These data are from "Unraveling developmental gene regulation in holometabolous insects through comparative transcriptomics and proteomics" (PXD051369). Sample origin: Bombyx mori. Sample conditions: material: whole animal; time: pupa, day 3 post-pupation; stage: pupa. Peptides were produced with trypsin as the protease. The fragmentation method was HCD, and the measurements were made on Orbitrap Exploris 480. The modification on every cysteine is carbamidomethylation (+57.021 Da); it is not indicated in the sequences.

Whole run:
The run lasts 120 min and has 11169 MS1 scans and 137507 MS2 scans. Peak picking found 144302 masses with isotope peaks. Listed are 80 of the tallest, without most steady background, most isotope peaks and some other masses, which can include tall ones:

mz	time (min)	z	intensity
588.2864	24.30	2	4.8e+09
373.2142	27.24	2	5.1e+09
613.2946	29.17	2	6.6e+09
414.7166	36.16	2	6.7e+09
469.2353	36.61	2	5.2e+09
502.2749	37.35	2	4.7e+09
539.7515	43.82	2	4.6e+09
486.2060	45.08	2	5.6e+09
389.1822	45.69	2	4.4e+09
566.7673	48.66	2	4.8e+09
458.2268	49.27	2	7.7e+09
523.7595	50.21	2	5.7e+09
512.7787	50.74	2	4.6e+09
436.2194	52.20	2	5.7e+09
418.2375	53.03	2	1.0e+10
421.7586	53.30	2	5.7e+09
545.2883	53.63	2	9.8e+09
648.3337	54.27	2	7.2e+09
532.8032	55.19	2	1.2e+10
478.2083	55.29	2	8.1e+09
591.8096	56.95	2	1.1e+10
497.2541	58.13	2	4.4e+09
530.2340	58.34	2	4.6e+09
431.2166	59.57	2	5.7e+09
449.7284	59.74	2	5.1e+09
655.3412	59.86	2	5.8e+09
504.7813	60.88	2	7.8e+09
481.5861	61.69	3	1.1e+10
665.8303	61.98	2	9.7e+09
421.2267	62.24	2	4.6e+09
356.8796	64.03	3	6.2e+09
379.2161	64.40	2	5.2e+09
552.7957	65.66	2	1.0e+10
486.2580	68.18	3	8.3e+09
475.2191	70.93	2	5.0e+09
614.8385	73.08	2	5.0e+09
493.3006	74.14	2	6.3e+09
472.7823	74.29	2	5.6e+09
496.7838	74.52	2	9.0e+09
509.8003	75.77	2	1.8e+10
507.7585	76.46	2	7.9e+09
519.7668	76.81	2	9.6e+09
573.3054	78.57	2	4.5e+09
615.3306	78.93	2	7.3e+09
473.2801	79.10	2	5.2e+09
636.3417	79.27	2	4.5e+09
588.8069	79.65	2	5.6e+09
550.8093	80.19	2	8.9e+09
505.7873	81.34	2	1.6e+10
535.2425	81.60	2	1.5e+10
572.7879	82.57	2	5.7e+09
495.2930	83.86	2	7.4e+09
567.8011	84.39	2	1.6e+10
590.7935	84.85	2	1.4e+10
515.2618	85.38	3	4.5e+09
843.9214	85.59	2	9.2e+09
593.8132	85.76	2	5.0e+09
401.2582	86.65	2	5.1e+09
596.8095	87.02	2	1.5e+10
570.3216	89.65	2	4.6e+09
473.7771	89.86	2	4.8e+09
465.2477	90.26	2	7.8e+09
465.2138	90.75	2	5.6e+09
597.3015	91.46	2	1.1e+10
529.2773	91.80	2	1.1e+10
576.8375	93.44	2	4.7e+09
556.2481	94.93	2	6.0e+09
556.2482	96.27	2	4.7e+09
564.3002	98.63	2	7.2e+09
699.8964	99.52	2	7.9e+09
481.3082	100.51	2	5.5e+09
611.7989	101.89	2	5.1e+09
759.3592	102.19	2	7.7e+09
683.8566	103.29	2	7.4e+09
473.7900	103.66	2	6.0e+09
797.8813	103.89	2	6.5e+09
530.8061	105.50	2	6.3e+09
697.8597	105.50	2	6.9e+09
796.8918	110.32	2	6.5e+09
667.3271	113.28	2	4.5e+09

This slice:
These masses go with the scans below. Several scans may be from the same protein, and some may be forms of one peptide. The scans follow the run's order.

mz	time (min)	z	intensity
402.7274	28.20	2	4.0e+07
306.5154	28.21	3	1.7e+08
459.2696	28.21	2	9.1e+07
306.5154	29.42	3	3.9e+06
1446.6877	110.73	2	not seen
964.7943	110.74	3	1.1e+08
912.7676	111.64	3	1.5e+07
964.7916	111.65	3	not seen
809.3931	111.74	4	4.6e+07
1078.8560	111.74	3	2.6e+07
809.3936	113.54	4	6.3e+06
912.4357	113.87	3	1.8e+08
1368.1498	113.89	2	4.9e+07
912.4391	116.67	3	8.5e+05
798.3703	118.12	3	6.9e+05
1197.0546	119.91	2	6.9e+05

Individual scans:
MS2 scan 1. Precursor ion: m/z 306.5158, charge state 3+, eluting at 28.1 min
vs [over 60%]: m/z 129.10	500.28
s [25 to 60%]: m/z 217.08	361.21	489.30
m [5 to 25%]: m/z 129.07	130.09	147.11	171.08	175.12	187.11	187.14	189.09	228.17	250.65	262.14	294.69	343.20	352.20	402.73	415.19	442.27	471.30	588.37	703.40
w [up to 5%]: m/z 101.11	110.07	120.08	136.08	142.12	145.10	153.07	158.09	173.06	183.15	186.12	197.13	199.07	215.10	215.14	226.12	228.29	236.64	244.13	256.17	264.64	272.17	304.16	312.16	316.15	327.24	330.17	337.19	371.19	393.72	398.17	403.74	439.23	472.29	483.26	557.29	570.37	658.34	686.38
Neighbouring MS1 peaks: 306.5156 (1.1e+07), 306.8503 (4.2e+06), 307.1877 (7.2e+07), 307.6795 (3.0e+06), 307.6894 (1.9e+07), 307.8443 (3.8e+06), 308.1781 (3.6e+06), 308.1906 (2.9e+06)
Best match: ITDVKVDK
ID confidence: almost certain, 99%
Ion assignments: 129.10 -> y1-H2O, 361.21 -> y3, 489.30 -> y4, 588.37 -> y5, 147.11 -> y1, 294.69 -> y5^2+, 262.14 -> y2, 402.73 -> y7^2+, 130.09 -> y1-NH3, 703.40 -> y6, 442.27 -> internal DVKV, 343.20 -> y3-H2O, 352.20 -> y6^2+, 471.30 -> y4-H2O, 187.14 -> a2, 393.72 -> y7-H2O^2+, 327.24 -> internal VKV, 197.13 -> b2-H2O, 570.37 -> y5-H2O, 244.13 -> y2-H2O, 215.14 -> b2, 312.16 -> b3-H2O, 316.15 -> internal TDV, 236.64 -> y4-NH3^2+, 101.11 -> imm. K

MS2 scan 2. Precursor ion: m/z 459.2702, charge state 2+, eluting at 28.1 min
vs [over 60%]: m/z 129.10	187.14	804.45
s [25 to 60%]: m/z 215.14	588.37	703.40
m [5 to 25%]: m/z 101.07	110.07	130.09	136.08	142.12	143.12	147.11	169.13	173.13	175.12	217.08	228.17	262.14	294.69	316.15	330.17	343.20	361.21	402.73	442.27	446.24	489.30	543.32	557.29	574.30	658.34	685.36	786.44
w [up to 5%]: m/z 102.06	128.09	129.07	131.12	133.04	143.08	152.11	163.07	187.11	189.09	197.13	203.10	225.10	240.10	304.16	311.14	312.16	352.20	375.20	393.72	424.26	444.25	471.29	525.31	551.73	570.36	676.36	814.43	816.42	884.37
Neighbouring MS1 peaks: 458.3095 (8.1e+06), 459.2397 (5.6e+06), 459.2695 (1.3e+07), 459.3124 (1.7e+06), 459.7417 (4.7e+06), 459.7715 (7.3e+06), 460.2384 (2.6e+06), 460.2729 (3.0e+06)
The same neutral mass as scan 1, at another charge and at about the same time. Recurring here: that scan's y2, y3, y4, y5, y5^2+, y6, y6^2+ and y7^2+.
Best match: ITDVKVDK
ID confidence: almost certain, 99%
Ion assignments: 187.14 -> a2, 804.45 -> y7, 129.10 -> y1-H2O, 703.40 -> y6, 215.14 -> b2, 588.37 -> y5, 402.73 -> y7^2+, 442.27 -> internal DVKV, 361.21 -> y3, 489.30 -> y4, 147.11 -> y1, 130.09 -> y1-NH3, 262.14 -> y2, 343.20 -> y3-H2O, 228.17 -> internal VK, 217.08 -> internal TD, 786.44 -> y7-H2O, 316.15 -> internal TDV, 330.17 -> b3, 294.69 -> y5^2+, 444.25 -> internal TDVK, 197.13 -> b2-H2O, 189.09 -> internal TD-CO, 352.20 -> y6^2+, 393.72 -> y7-H2O^2+, 312.16 -> b3-H2O, 471.29 -> y4-H2O, 570.36 -> y5-H2O

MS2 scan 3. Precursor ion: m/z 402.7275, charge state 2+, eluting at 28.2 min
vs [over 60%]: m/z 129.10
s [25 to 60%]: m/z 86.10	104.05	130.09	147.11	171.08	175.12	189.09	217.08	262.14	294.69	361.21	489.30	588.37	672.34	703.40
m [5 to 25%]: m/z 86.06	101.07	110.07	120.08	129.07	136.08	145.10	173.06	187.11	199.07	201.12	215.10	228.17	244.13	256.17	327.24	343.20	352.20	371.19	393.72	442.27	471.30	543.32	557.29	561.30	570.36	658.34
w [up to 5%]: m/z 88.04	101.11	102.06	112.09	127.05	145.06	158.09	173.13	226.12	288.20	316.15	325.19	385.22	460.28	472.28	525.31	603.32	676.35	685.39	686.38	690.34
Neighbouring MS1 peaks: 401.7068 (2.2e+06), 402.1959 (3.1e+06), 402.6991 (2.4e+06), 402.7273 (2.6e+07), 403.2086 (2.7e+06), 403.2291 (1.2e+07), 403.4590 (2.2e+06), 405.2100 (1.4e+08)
Compared with scan 1, this peptide measures about 113.09 Da lighter. The two peak together, so the shorter may have broken off the longer in the ion source. The peaks in common include that scan's y1, y2, y3, y4, y5, y5^2+, y6 and y6^2+.
Best match: TDVKVDK
ID confidence: almost certain, 99%
Ion assignments: 129.10 -> y1-H2O, 217.08 -> b2, 588.37 -> y5, 361.21 -> y3, 489.30 -> y4, 147.11 -> y1, 189.09 -> a2, 703.40 -> y6, 294.69 -> y5^2+, 262.14 -> y2, 130.09 -> y1-NH3, 442.27 -> internal DVKV, 352.20 -> y6^2+, 228.17 -> internal VK, 343.20 -> y3-H2O, 393.72 -> precursor-H2O^2+, 471.30 -> y4-H2O, 187.11 -> internal DV-CO, 658.34 -> b6, 327.24 -> internal VKV, 570.36 -> y5-H2O, 543.32 -> b5, 199.07 -> b2-H2O, 215.10 -> internal DV, 244.13 -> y2-H2O, 316.15 -> b3, 685.39 -> y6-H2O, 88.04 -> imm. D, 525.31 -> b5-H2O, 686.38 -> y6-NH3, 101.11 -> imm. K

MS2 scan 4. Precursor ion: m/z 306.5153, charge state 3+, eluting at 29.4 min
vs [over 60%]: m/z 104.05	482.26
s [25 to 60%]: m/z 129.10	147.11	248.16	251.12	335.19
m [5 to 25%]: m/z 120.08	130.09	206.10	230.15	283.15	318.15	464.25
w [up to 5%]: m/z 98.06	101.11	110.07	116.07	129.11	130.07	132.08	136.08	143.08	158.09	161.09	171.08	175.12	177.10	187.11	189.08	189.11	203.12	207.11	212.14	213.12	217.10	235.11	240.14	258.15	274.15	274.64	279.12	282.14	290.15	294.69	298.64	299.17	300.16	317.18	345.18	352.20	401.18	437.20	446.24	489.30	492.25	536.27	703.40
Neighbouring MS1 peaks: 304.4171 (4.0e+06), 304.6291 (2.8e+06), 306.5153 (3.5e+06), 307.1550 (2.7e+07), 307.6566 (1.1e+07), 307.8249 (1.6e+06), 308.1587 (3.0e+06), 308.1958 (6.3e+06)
The same precursor as scan 1. Shared peaks include that scan's y1, y4, y5^2+, y6 and y6^2+.
Best match: ITDVKVDK
ID confidence: highly likely, 90%
Ion assignments: 147.11 -> y1, 129.10 -> y1-H2O, 130.09 -> y1-NH3, 101.11 -> imm. K, 294.69 -> y5^2+, 352.20 -> y6^2+, 489.30 -> y4, 703.40 -> y6

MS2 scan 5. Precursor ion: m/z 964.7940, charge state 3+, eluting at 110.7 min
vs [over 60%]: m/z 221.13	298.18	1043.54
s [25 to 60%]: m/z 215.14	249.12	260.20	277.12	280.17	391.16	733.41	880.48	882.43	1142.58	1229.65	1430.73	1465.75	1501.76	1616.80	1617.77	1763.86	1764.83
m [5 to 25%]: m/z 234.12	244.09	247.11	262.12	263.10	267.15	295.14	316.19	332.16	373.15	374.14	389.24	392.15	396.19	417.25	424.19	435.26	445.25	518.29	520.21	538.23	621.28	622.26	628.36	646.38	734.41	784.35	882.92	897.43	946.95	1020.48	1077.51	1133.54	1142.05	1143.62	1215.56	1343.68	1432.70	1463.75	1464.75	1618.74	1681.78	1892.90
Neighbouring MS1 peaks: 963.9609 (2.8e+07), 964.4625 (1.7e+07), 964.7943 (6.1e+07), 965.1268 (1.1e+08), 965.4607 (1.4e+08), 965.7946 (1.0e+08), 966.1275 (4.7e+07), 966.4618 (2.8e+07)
Best match: LTTFFENFEFDASNSVYFSKEEIK
ID confidence: almost certain, 99%
Ion assignments: 1043.54 -> y8, 298.18 -> b3-H2O, 221.13 -> internal TF-CO, 733.41 -> y6, 880.48 -> y7, 391.16 -> internal FEN, 249.12 -> internal TF, 1430.73 -> y12, 277.12 -> internal FE, 215.14 -> b2, 1616.80 -> y14, 1763.86 -> y15, 1229.65 -> y10, 260.20 -> y2, 1501.76 -> y13, 882.43 -> y15^2+, 1343.68 -> y11, 267.15 -> internal FF-CO, 518.29 -> y4, 1215.56 -> y20^2+, 1077.51 -> y18^2+, 262.12 -> internal NF, 646.38 -> y5, 1020.48 -> y17^2+, 1142.05 -> y19^2+, 946.95 -> y16^2+, 295.14 -> internal FF, 445.25 -> b4-H2O, 1892.90 -> y16, 244.09 -> internal EN, 234.12 -> internal NF-CO, 424.19 -> internal FFE, 396.19 -> internal TFF, 628.36 -> y5-H2O, 316.19 -> b3, 389.24 -> y3, 263.10 -> internal FD, 373.15 -> internal FEN-H2O, 520.21 -> internal ENFE

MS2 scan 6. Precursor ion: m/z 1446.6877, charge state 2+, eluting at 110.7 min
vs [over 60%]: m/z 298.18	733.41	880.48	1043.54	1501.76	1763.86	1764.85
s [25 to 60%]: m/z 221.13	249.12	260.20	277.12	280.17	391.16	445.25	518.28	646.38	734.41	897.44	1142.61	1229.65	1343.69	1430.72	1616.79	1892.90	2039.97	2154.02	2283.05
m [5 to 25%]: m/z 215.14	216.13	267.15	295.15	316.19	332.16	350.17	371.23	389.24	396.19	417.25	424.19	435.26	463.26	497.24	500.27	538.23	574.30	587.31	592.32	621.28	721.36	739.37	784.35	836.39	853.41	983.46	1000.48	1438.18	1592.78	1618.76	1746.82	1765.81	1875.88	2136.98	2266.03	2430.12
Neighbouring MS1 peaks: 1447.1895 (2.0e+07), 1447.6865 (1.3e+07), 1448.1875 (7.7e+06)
Same neutral mass as scan 5, in a different charge state and at about the same time. Shared peaks include that scan's y8, y10, y11, y12, y13, y14, y15 and y16.
Best match: LTTFFENFEFDASNSVYFSKEEIK
ID confidence: almost certain, 99%
Ion assignments: 1043.54 -> y8, 298.18 -> b3-H2O, 733.41 -> y6, 880.48 -> y7, 1763.86 -> y15, 1501.76 -> y13, 1892.90 -> y16, 1616.79 -> y14, 1430.72 -> y12, 1229.65 -> y10, 445.25 -> b4-H2O, 518.28 -> y4, 2039.97 -> y17, 391.16 -> internal FEN, 277.12 -> internal FE, 2154.02 -> y18, 646.38 -> y5, 249.12 -> internal TF, 221.13 -> internal TF-CO, 260.20 -> y2, 1343.69 -> y11, 1142.61 -> y9, 2283.05 -> y19, 332.16 -> internal TTF-H2O, 1000.48 -> b8, 215.14 -> b2, 435.26 -> a4, 295.15 -> internal FF, 424.19 -> internal FFE, 836.39 -> b7-NH3, 497.24 -> internal TTFF, 371.23 -> y3-H2O, 1875.88 -> y16-NH3, 396.19 -> internal TFF, 592.32 -> b5-H2O, 267.15 -> internal FF-CO, 721.36 -> b6-H2O, 853.41 -> b7, 739.37 -> b6, 463.26 -> b4, 389.24 -> y3, 1438.18 -> precursor-NH3^2+, 1746.82 -> y15-NH3, 2430.12 -> y20, 2136.98 -> y18-NH3, 316.19 -> b3, 350.17 -> internal TTF, 2266.03 -> y19-NH3, 983.46 -> b8-NH3, 500.27 -> y4-H2O, 216.13 -> internal SK

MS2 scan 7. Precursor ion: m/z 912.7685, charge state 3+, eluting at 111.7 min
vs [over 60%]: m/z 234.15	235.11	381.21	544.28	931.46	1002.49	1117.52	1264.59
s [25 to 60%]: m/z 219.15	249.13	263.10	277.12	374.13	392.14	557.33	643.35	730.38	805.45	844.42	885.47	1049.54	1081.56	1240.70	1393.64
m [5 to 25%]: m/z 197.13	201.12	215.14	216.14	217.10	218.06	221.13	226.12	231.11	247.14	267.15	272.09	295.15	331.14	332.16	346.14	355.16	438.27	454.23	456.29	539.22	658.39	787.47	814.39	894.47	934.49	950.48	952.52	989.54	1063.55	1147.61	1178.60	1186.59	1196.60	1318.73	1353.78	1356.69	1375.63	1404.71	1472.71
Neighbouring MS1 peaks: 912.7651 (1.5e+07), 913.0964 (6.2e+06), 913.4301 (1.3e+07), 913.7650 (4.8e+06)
Best match: VDKLTTFFEN(+0.98)FEFDASNSVYFSK
ID confidence: about even, 50%
Not ruled out: VDKLTTFFENFEFDASNSVYFSK isolated at M+1, about even, 50%
Ion assignments, taking the likeliest candidate: 544.28 -> y4, 931.46 -> y8, 1117.52 -> y10, 235.11 -> internal FS, 1002.49 -> y9, 234.15 -> y2, 1264.59 -> y11, 381.21 -> y3, 1393.64 -> y12, 249.13 -> internal TF, 263.10 -> internal N(+0.98)F, 277.12 -> internal FE, 730.38 -> y6, 392.14 -> internal FEN(+0.98), 844.42 -> y7, 805.45 -> b7, 374.13 -> internal FEN(+0.98)-H2O, 1081.56 -> b9, 643.35 -> y5, 557.33 -> b5, 1196.60 -> b10, 456.29 -> b4, 952.52 -> b8, 217.10 -> internal FS-H2O, 1472.71 -> b12, 267.15 -> internal FF-CO, 438.27 -> b4-H2O, 221.13 -> internal TF-CO, 231.11 -> internal TF-H2O, 539.22 -> internal FFEN(+0.98), 197.13 -> internal LT-H2O, 934.49 -> b8-H2O, 658.39 -> b6, 1178.60 -> b10-H2O, 215.14 -> internal LT, 1063.55 -> b9-H2O, 295.15 -> internal FF, 1375.63 -> y12-H2O, 216.14 -> y2-H2O

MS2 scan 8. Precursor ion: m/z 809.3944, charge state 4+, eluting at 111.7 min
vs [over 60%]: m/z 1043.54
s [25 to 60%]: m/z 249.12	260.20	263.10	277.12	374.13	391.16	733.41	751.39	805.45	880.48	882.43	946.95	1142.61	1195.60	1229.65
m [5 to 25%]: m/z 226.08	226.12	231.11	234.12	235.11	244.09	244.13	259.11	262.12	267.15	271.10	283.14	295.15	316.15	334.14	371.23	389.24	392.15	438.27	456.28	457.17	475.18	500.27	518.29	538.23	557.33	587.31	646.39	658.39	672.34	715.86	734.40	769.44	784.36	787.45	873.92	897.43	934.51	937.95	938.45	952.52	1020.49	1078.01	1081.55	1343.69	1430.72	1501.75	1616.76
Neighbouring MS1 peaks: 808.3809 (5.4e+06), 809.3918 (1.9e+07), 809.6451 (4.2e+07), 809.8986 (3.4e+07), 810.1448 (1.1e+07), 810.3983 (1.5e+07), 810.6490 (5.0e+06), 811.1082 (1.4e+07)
Against scan 6, this peptide measures about 342.19 Da heavier. Shared peaks include scan 6's y7, y8, y9, y10, y11, y12, y13 and y14. Shifted by that mass: that scan's b2 to 557.33 (b5 here), b3 to 658.39 (b6 here), b4 to 805.45 (b7 here), b6 to 1081.55 (b9 here), b7 to 1195.60 (b10 here).
Best match: VDKLTTFFENFEFDASNSVYFSKEEIK
ID confidence: almost certain, 99%
Ion assignments: 1043.54 -> y8, 882.43 -> y15^2+, 880.48 -> y7, 249.12 -> internal TF, 277.12 -> internal FE, 733.41 -> y6, 805.45 -> b7, 260.20 -> y2, 751.39 -> y13^2+, 1142.61 -> y9, 391.16 -> internal FEN, 946.95 -> y16^2+, 1229.65 -> y10, 1195.60 -> b10, 263.10 -> internal FD, 1343.69 -> y11, 234.12 -> internal NF-CO, 1430.72 -> y12, 715.86 -> y12^2+, 1081.55 -> b9, 267.15 -> internal FF-CO, 456.28 -> b4, 557.33 -> b5, 952.52 -> b8, 518.29 -> y4, 658.39 -> b6, 1616.76 -> y14, 787.45 -> b7-H2O, 646.39 -> y5, 231.11 -> internal TF-H2O, 244.09 -> internal EN, 938.45 -> y16-NH3^2+, 1501.75 -> y13, 262.12 -> internal NF, 334.14 -> internal FDA, 672.34 -> y11^2+, 438.27 -> b4-H2O, 1020.49 -> y17^2+, 389.24 -> y3, 235.11 -> internal FS, 244.13 -> internal DK, 226.08 -> internal EN-H2O, 937.95 -> y16-H2O^2+, 259.11 -> internal FE-H2O, 538.23 -> internal FFEN, 371.23 -> y3-H2O, 934.51 -> b8-H2O, 873.92 -> y15-NH3^2+, 295.15 -> internal FF, 500.27 -> y4-H2O

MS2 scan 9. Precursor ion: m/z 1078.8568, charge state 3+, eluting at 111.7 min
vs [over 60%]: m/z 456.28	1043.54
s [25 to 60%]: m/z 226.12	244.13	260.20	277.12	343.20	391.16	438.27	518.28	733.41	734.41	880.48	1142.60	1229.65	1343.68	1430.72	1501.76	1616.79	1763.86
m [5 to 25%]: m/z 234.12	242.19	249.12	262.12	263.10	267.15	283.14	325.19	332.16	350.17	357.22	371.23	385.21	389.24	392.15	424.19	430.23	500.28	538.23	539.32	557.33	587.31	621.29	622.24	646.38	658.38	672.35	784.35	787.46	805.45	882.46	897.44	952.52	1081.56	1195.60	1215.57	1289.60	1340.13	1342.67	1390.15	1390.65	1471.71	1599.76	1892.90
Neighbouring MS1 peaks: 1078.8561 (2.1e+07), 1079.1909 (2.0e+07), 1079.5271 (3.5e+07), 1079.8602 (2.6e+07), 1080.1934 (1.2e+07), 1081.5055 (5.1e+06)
The same neutral mass as scan 8, at another charge and at about the same time. Recurring here: that scan's y7, y8, y10, y11, y11^2+, y12, y13 and y14.
Best match: VDKLTTFFENFEFDASNSVYFSKEEIK
ID confidence: almost certain, 99%
Ion assignments: 1043.54 -> y8, 456.28 -> b4, 880.48 -> y7, 733.41 -> y6, 244.13 -> internal DK, 260.20 -> y2, 438.27 -> b4-H2O, 1430.72 -> y12, 1343.68 -> y11, 1229.65 -> y10, 391.16 -> internal FEN, 277.12 -> internal FE, 1616.79 -> y14, 1763.86 -> y15, 343.20 -> b3, 1501.76 -> y13, 518.28 -> y4, 557.33 -> b5, 1390.65 -> y23^2+ M+1, 249.12 -> internal TF, 805.45 -> b7, 646.38 -> y5, 1892.90 -> y16, 1195.60 -> b10, 325.19 -> b3-H2O, 1471.71 -> b12, 658.38 -> b6, 262.12 -> internal NF, 332.16 -> internal TTF-H2O, 263.10 -> internal FD, 389.24 -> y3, 538.23 -> internal FFEN, 1390.15 -> y23^2+, 952.52 -> b8, 1081.56 -> b9, 371.23 -> y3-H2O, 234.12 -> internal NF-CO, 242.19 -> y2-H2O, 672.35 -> y11^2+, 500.28 -> y4-H2O, 1215.57 -> y20^2+, 1599.76 -> y14-NH3, 1342.67 -> b11, 539.32 -> b5-H2O, 424.19 -> internal FFE, 350.17 -> internal TTF, 357.22 -> internal DKL

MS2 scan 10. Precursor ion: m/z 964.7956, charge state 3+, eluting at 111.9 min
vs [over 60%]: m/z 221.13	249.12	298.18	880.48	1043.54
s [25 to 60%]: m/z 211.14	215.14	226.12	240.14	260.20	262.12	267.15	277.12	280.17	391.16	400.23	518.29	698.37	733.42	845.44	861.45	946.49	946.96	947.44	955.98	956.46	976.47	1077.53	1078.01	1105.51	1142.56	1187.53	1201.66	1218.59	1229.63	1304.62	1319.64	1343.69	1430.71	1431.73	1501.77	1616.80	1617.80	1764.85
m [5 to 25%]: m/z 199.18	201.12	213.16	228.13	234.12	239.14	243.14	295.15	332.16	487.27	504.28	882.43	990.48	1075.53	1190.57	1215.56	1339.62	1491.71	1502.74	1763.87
Same neutral mass as scan 6, at another charge. Shared peaks include that scan's y7, y8, y10, y11, y12, y13, y14 and y15.
Best match: LTTFFENFEFDASNSVYFSKEEIK
ID confidence: almost certain, 99%
Ion assignments: 298.18 -> b3-H2O, 1043.54 -> y8, 880.48 -> y7, 391.16 -> internal FEN, 733.42 -> y6, 215.14 -> b2, 1430.71 -> y12, 1617.80 -> y14 M+1, 260.20 -> y2, 1616.80 -> y14, 1229.63 -> y10, 1501.77 -> y13, 518.29 -> y4, 1343.69 -> y11, 1764.85 -> y15 M+1, 946.96 -> y16^2+, 1215.56 -> y20^2+, 1763.87 -> y15, 882.43 -> y15^2+, 1339.62 -> y22^2+

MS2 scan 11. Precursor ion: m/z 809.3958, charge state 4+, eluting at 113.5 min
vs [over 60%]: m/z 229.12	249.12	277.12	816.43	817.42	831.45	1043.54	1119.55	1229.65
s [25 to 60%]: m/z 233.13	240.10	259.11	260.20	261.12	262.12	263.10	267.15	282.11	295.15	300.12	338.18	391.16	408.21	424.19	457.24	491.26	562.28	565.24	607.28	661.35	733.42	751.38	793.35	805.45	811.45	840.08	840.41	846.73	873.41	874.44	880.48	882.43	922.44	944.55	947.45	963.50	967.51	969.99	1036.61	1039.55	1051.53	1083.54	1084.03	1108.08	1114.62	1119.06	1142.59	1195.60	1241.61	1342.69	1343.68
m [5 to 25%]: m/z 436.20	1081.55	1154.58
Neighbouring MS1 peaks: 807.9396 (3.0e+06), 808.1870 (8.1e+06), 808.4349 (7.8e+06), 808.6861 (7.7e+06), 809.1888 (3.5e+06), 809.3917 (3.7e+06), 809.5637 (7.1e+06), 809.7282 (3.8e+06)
Same neutral mass as scan 9, in a different charge state, but 2 min later. Recurring here: that scan's b10, b11, y2, y6, y7, y8, y10 and y11.
Best match: VDKLTTFFENFEFDASNSVYFSKEEIK
ID confidence: almost certain, 99%
Ion assignments: 1043.54 -> y8, 1229.65 -> y10, 882.43 -> y15^2+, 880.48 -> y7, 1343.68 -> y11, 260.20 -> y2, 733.42 -> y6, 1342.69 -> b11, 751.38 -> y13^2+, 805.45 -> b7, 873.41 -> y15-H2O^2+, 424.19 -> internal FFE, 1142.59 -> y9, 391.16 -> internal FEN, 1195.60 -> b10, 1081.55 -> b9

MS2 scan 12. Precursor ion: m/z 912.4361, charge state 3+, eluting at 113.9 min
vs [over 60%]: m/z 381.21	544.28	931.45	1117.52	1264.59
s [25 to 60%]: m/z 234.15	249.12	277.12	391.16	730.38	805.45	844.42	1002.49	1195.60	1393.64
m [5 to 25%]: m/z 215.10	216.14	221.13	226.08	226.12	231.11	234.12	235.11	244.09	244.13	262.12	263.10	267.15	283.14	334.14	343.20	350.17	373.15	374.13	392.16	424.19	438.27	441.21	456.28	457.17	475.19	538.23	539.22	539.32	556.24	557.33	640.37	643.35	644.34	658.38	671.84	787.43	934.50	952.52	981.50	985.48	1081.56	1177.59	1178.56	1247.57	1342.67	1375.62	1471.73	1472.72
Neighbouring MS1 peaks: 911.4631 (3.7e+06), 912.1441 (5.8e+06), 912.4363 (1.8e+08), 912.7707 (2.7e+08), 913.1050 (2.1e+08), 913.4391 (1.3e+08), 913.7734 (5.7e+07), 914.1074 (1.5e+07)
Against scan 8, this peptide measures about 499.26 Da lighter. Shared peaks include that scan's b4, b5, b6, b7, b8, b9 and b10. Shifted by that mass: that scan's y6 to 234.15 (y2 here), y7 to 381.21 (y3 here), y8 to 544.28 (y4 here), y9 to 643.35 (y5 here), y10 to 730.38 (y6 here).
Best match: VDKLTTFFENFEFDASNSVYFSK
ID confidence: almost certain, 99%
Ion assignments: 544.28 -> y4, 1264.59 -> y11, 1117.52 -> y10, 931.45 -> y8, 381.21 -> y3, 1002.49 -> y9, 234.15 -> y2, 277.12 -> internal FE, 391.16 -> internal FEN, 844.42 -> y7, 1195.60 -> b10, 249.12 -> internal TF, 1393.64 -> y12, 805.45 -> b7, 730.38 -> y6, 456.28 -> b4, 643.35 -> y5, 1081.56 -> b9, 263.10 -> internal FD, 952.52 -> b8, 557.33 -> b5, 438.27 -> b4-H2O, 262.12 -> internal NF, 244.13 -> internal DK, 538.23 -> internal FFEN, 235.11 -> internal FS, 658.38 -> b6, 244.09 -> internal EN, 221.13 -> internal TF-CO, 234.12 -> internal NF-CO, 787.43 -> b7-H2O, 216.14 -> y2-H2O, 226.08 -> internal EN-H2O, 373.15 -> internal FEN-H2O, 934.50 -> b8-H2O, 1375.62 -> y12-H2O, 985.48 -> y9-NH3, 424.19 -> internal FFE, 1342.67 -> b11, 350.17 -> internal TTF, 231.11 -> internal TF-H2O, 343.20 -> b3, 640.37 -> b6-H2O, 671.84 -> b11^2+, 1178.56 -> b10-NH3, 1247.57 -> y11-NH3, 539.32 -> b5-H2O, 334.14 -> internal FDA, 215.10 -> b2, 1177.59 -> b10-H2O

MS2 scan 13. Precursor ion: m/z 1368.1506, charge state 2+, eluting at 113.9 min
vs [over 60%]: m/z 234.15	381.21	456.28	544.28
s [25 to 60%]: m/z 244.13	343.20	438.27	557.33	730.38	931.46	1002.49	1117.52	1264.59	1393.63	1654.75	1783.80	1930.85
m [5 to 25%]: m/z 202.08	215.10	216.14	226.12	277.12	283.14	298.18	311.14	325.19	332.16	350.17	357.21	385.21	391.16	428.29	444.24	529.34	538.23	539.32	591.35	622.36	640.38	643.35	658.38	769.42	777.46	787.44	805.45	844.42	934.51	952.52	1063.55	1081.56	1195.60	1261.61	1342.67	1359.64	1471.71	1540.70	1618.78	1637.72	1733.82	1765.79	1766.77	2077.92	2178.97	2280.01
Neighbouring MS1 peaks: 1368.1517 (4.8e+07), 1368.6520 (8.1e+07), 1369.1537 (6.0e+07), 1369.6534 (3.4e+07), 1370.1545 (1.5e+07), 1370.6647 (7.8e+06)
Same neutral mass as scan 12, in a different charge state and at about the same time. Recurring here: that scan's y5, y6, y7, y8, y9, y10, y11 and y12.
Best match: VDKLTTFFENFEFDASNSVYFSK
ID confidence: almost certain, 99%
Ion assignments: 544.28 -> y4, 234.15 -> y2, 381.21 -> y3, 456.28 -> b4, 1002.49 -> y9, 438.27 -> b4-H2O, 1930.85 -> y16, 1264.59 -> y11, 931.46 -> y8, 244.13 -> internal DK, 1393.63 -> y12, 1117.52 -> y10, 343.20 -> b3, 1654.75 -> y14, 557.33 -> b5, 1783.80 -> y15, 730.38 -> y6, 805.45 -> b7, 1540.70 -> y13, 844.42 -> y7, 2077.92 -> y17, 643.35 -> y5, 2178.97 -> y18, 2280.01 -> y19, 658.38 -> b6, 216.14 -> y2-H2O, 1081.56 -> b9, 787.44 -> b7-H2O, 1359.64 -> precursor-NH3^2+, 952.52 -> b8, 325.19 -> b3-H2O, 539.32 -> b5-H2O, 640.38 -> b6-H2O, 1195.60 -> b10, 283.14 -> internal YF-CO, 1733.82 -> b14, 1471.71 -> b12, 1342.67 -> b11, 934.51 -> b8-H2O, 332.16 -> internal TTF-H2O, 350.17 -> internal TTF, 428.29 -> a4, 1637.72 -> y14-NH3, 777.46 -> a7, 277.12 -> internal FE, 357.21 -> internal DKL, 311.14 -> internal YF, 202.08 -> internal SN, 1766.77 -> y15-NH3, 215.10 -> b2, 1765.79 -> y15-H2O, 529.34 -> a5, 1618.78 -> b13, 1063.55 -> b9-H2O, 538.23 -> internal FFEN

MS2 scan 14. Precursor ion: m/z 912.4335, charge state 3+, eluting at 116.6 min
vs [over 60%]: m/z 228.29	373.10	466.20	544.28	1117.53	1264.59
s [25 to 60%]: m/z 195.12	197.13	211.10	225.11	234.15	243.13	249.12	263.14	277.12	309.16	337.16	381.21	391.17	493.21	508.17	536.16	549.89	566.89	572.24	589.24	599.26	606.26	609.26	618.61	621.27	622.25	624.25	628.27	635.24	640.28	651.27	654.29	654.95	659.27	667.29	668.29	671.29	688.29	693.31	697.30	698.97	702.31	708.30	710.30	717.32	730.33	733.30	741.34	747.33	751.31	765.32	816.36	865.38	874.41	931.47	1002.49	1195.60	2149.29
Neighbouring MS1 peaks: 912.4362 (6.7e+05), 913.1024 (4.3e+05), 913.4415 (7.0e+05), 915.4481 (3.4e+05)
Same precursor as scan 12, but 3 min later. The peaks in common include that scan's b10, y2, y3, y4, y8, y9, y10 and y11.
Best match: VDKLTTFFENFEFDASNSVYFSK
ID confidence: highly likely, 90%
Ion assignments: 1117.53 -> y10, 544.28 -> y4, 1264.59 -> y11, 931.47 -> y8, 381.21 -> y3, 1195.60 -> b10, 234.15 -> y2, 1002.49 -> y9

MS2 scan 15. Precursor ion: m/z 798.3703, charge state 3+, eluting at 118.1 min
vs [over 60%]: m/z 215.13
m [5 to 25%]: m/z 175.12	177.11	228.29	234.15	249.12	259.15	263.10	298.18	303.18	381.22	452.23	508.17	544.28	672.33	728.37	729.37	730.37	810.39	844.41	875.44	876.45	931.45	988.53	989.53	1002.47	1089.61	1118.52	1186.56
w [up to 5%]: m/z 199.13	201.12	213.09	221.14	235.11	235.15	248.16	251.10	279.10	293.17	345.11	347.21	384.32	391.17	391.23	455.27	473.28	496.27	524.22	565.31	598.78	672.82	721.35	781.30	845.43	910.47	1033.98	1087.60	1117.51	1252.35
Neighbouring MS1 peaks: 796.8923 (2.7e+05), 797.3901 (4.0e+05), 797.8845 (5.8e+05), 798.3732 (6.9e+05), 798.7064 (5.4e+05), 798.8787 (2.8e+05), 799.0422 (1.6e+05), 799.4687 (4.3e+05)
Relative to scan 14, this peptide measures about 342.19 Da lighter. Recurring here: scan 14's y2, y3, y4, y8, y9 and y10.
Best match: LTTFFENFEFDASNSVYFSK
ID confidence: highly likely, 90%
Ion assignments: 544.28 -> y4, 381.22 -> y3, 730.37 -> y6, 234.15 -> y2, 298.18 -> b3-H2O, 931.45 -> y8, 1002.47 -> y9, 844.41 -> y7, 1117.51 -> y10, 721.35 -> b6-H2O
Probable second peptide in the scan: YDNDVLFYIYNR (2+), giving 175.12 -> y1, 279.10 -> b2, 508.17 -> b4, 565.31 -> y4, 728.37 -> y5, 875.44 -> y6, 1087.60 -> y8

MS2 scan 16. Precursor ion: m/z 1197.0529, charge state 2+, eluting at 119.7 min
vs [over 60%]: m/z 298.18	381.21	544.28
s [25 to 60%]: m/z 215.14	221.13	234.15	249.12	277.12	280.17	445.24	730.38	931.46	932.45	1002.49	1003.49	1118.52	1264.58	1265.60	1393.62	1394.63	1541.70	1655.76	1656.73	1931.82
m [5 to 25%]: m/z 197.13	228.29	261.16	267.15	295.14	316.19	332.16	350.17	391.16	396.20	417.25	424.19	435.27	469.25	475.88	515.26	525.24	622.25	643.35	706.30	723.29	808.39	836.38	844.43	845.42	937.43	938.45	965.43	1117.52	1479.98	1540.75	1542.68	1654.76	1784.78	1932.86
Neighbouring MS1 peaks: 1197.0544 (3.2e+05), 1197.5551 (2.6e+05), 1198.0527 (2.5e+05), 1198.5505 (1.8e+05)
Same neutral mass as scan 15, at another charge, but 2 min later. The peaks in common include that scan's y2, y3, y4, y6, y7, y8, y9 and y10.
Best match: LTTFFENFEFDASNSVYFSK
ID confidence: almost certain, 99%
Ion assignments: 298.18 -> b3-H2O, 544.28 -> y4, 381.21 -> y3, 234.15 -> y2, 1394.63 -> y12 M+1, 1393.62 -> y12, 249.12 -> internal TF, 1003.49 -> y9 M+1, 931.46 -> y8, 445.24 -> b4-H2O, 1002.49 -> y9, 221.13 -> internal TF-CO, 730.38 -> y6, 215.14 -> b2, 1264.58 -> y11, 1118.52 -> y10 M+1, 277.12 -> internal FE, 1117.52 -> y10, 197.13 -> b2-H2O, 391.16 -> internal FEN, 643.35 -> y5, 267.15 -> internal FF-CO, 350.17 -> internal TTF, 295.14 -> internal FF, 1654.76 -> y14, 332.16 -> internal TTF-H2O, 316.19 -> b3, 845.42 -> y7 M+1, 424.19 -> internal FFE, 525.24 -> internal TFFE, 844.43 -> y7, 396.20 -> internal TFF, 836.38 -> b7-NH3

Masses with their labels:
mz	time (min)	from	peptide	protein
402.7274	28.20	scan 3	TDVKVDK	SP2
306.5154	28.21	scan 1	ITDVKVDK	SP2
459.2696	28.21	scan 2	ITDVKVDK	SP2
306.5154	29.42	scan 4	ITDVKVDK	SP2
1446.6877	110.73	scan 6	LTTFFENFEFDASNSVYFSKEEIK	SP2
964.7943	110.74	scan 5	LTTFFENFEFDASNSVYFSKEEIK	SP2
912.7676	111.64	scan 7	VDKLTTFFEN(+0.98)FEFDASNSVYFSK (uncertain)	SP2
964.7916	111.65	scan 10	LTTFFENFEFDASNSVYFSKEEIK	SP2
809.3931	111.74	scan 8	VDKLTTFFENFEFDASNSVYFSKEEIK	SP2
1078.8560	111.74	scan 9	VDKLTTFFENFEFDASNSVYFSKEEIK	SP2
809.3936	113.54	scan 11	VDKLTTFFENFEFDASNSVYFSKEEIK	SP2
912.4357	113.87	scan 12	VDKLTTFFENFEFDASNSVYFSK	SP2
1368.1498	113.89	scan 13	VDKLTTFFENFEFDASNSVYFSK	SP2
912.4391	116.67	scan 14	VDKLTTFFENFEFDASNSVYFSK	SP2
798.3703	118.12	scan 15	LTTFFENFEFDASNSVYFSK	SP2
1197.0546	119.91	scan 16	LTTFFENFEFDASNSVYFSK	SP2

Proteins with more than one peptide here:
- Scans 1, 2, 3, 4, 5, 6, 7, 8, 9, 10, 11, 12, 13, 14, 15 and 16: 6 peptides of Sex-specific storage-protein 2 (SP2, P20613). These scans cover residues 460-491 of its 704 residues.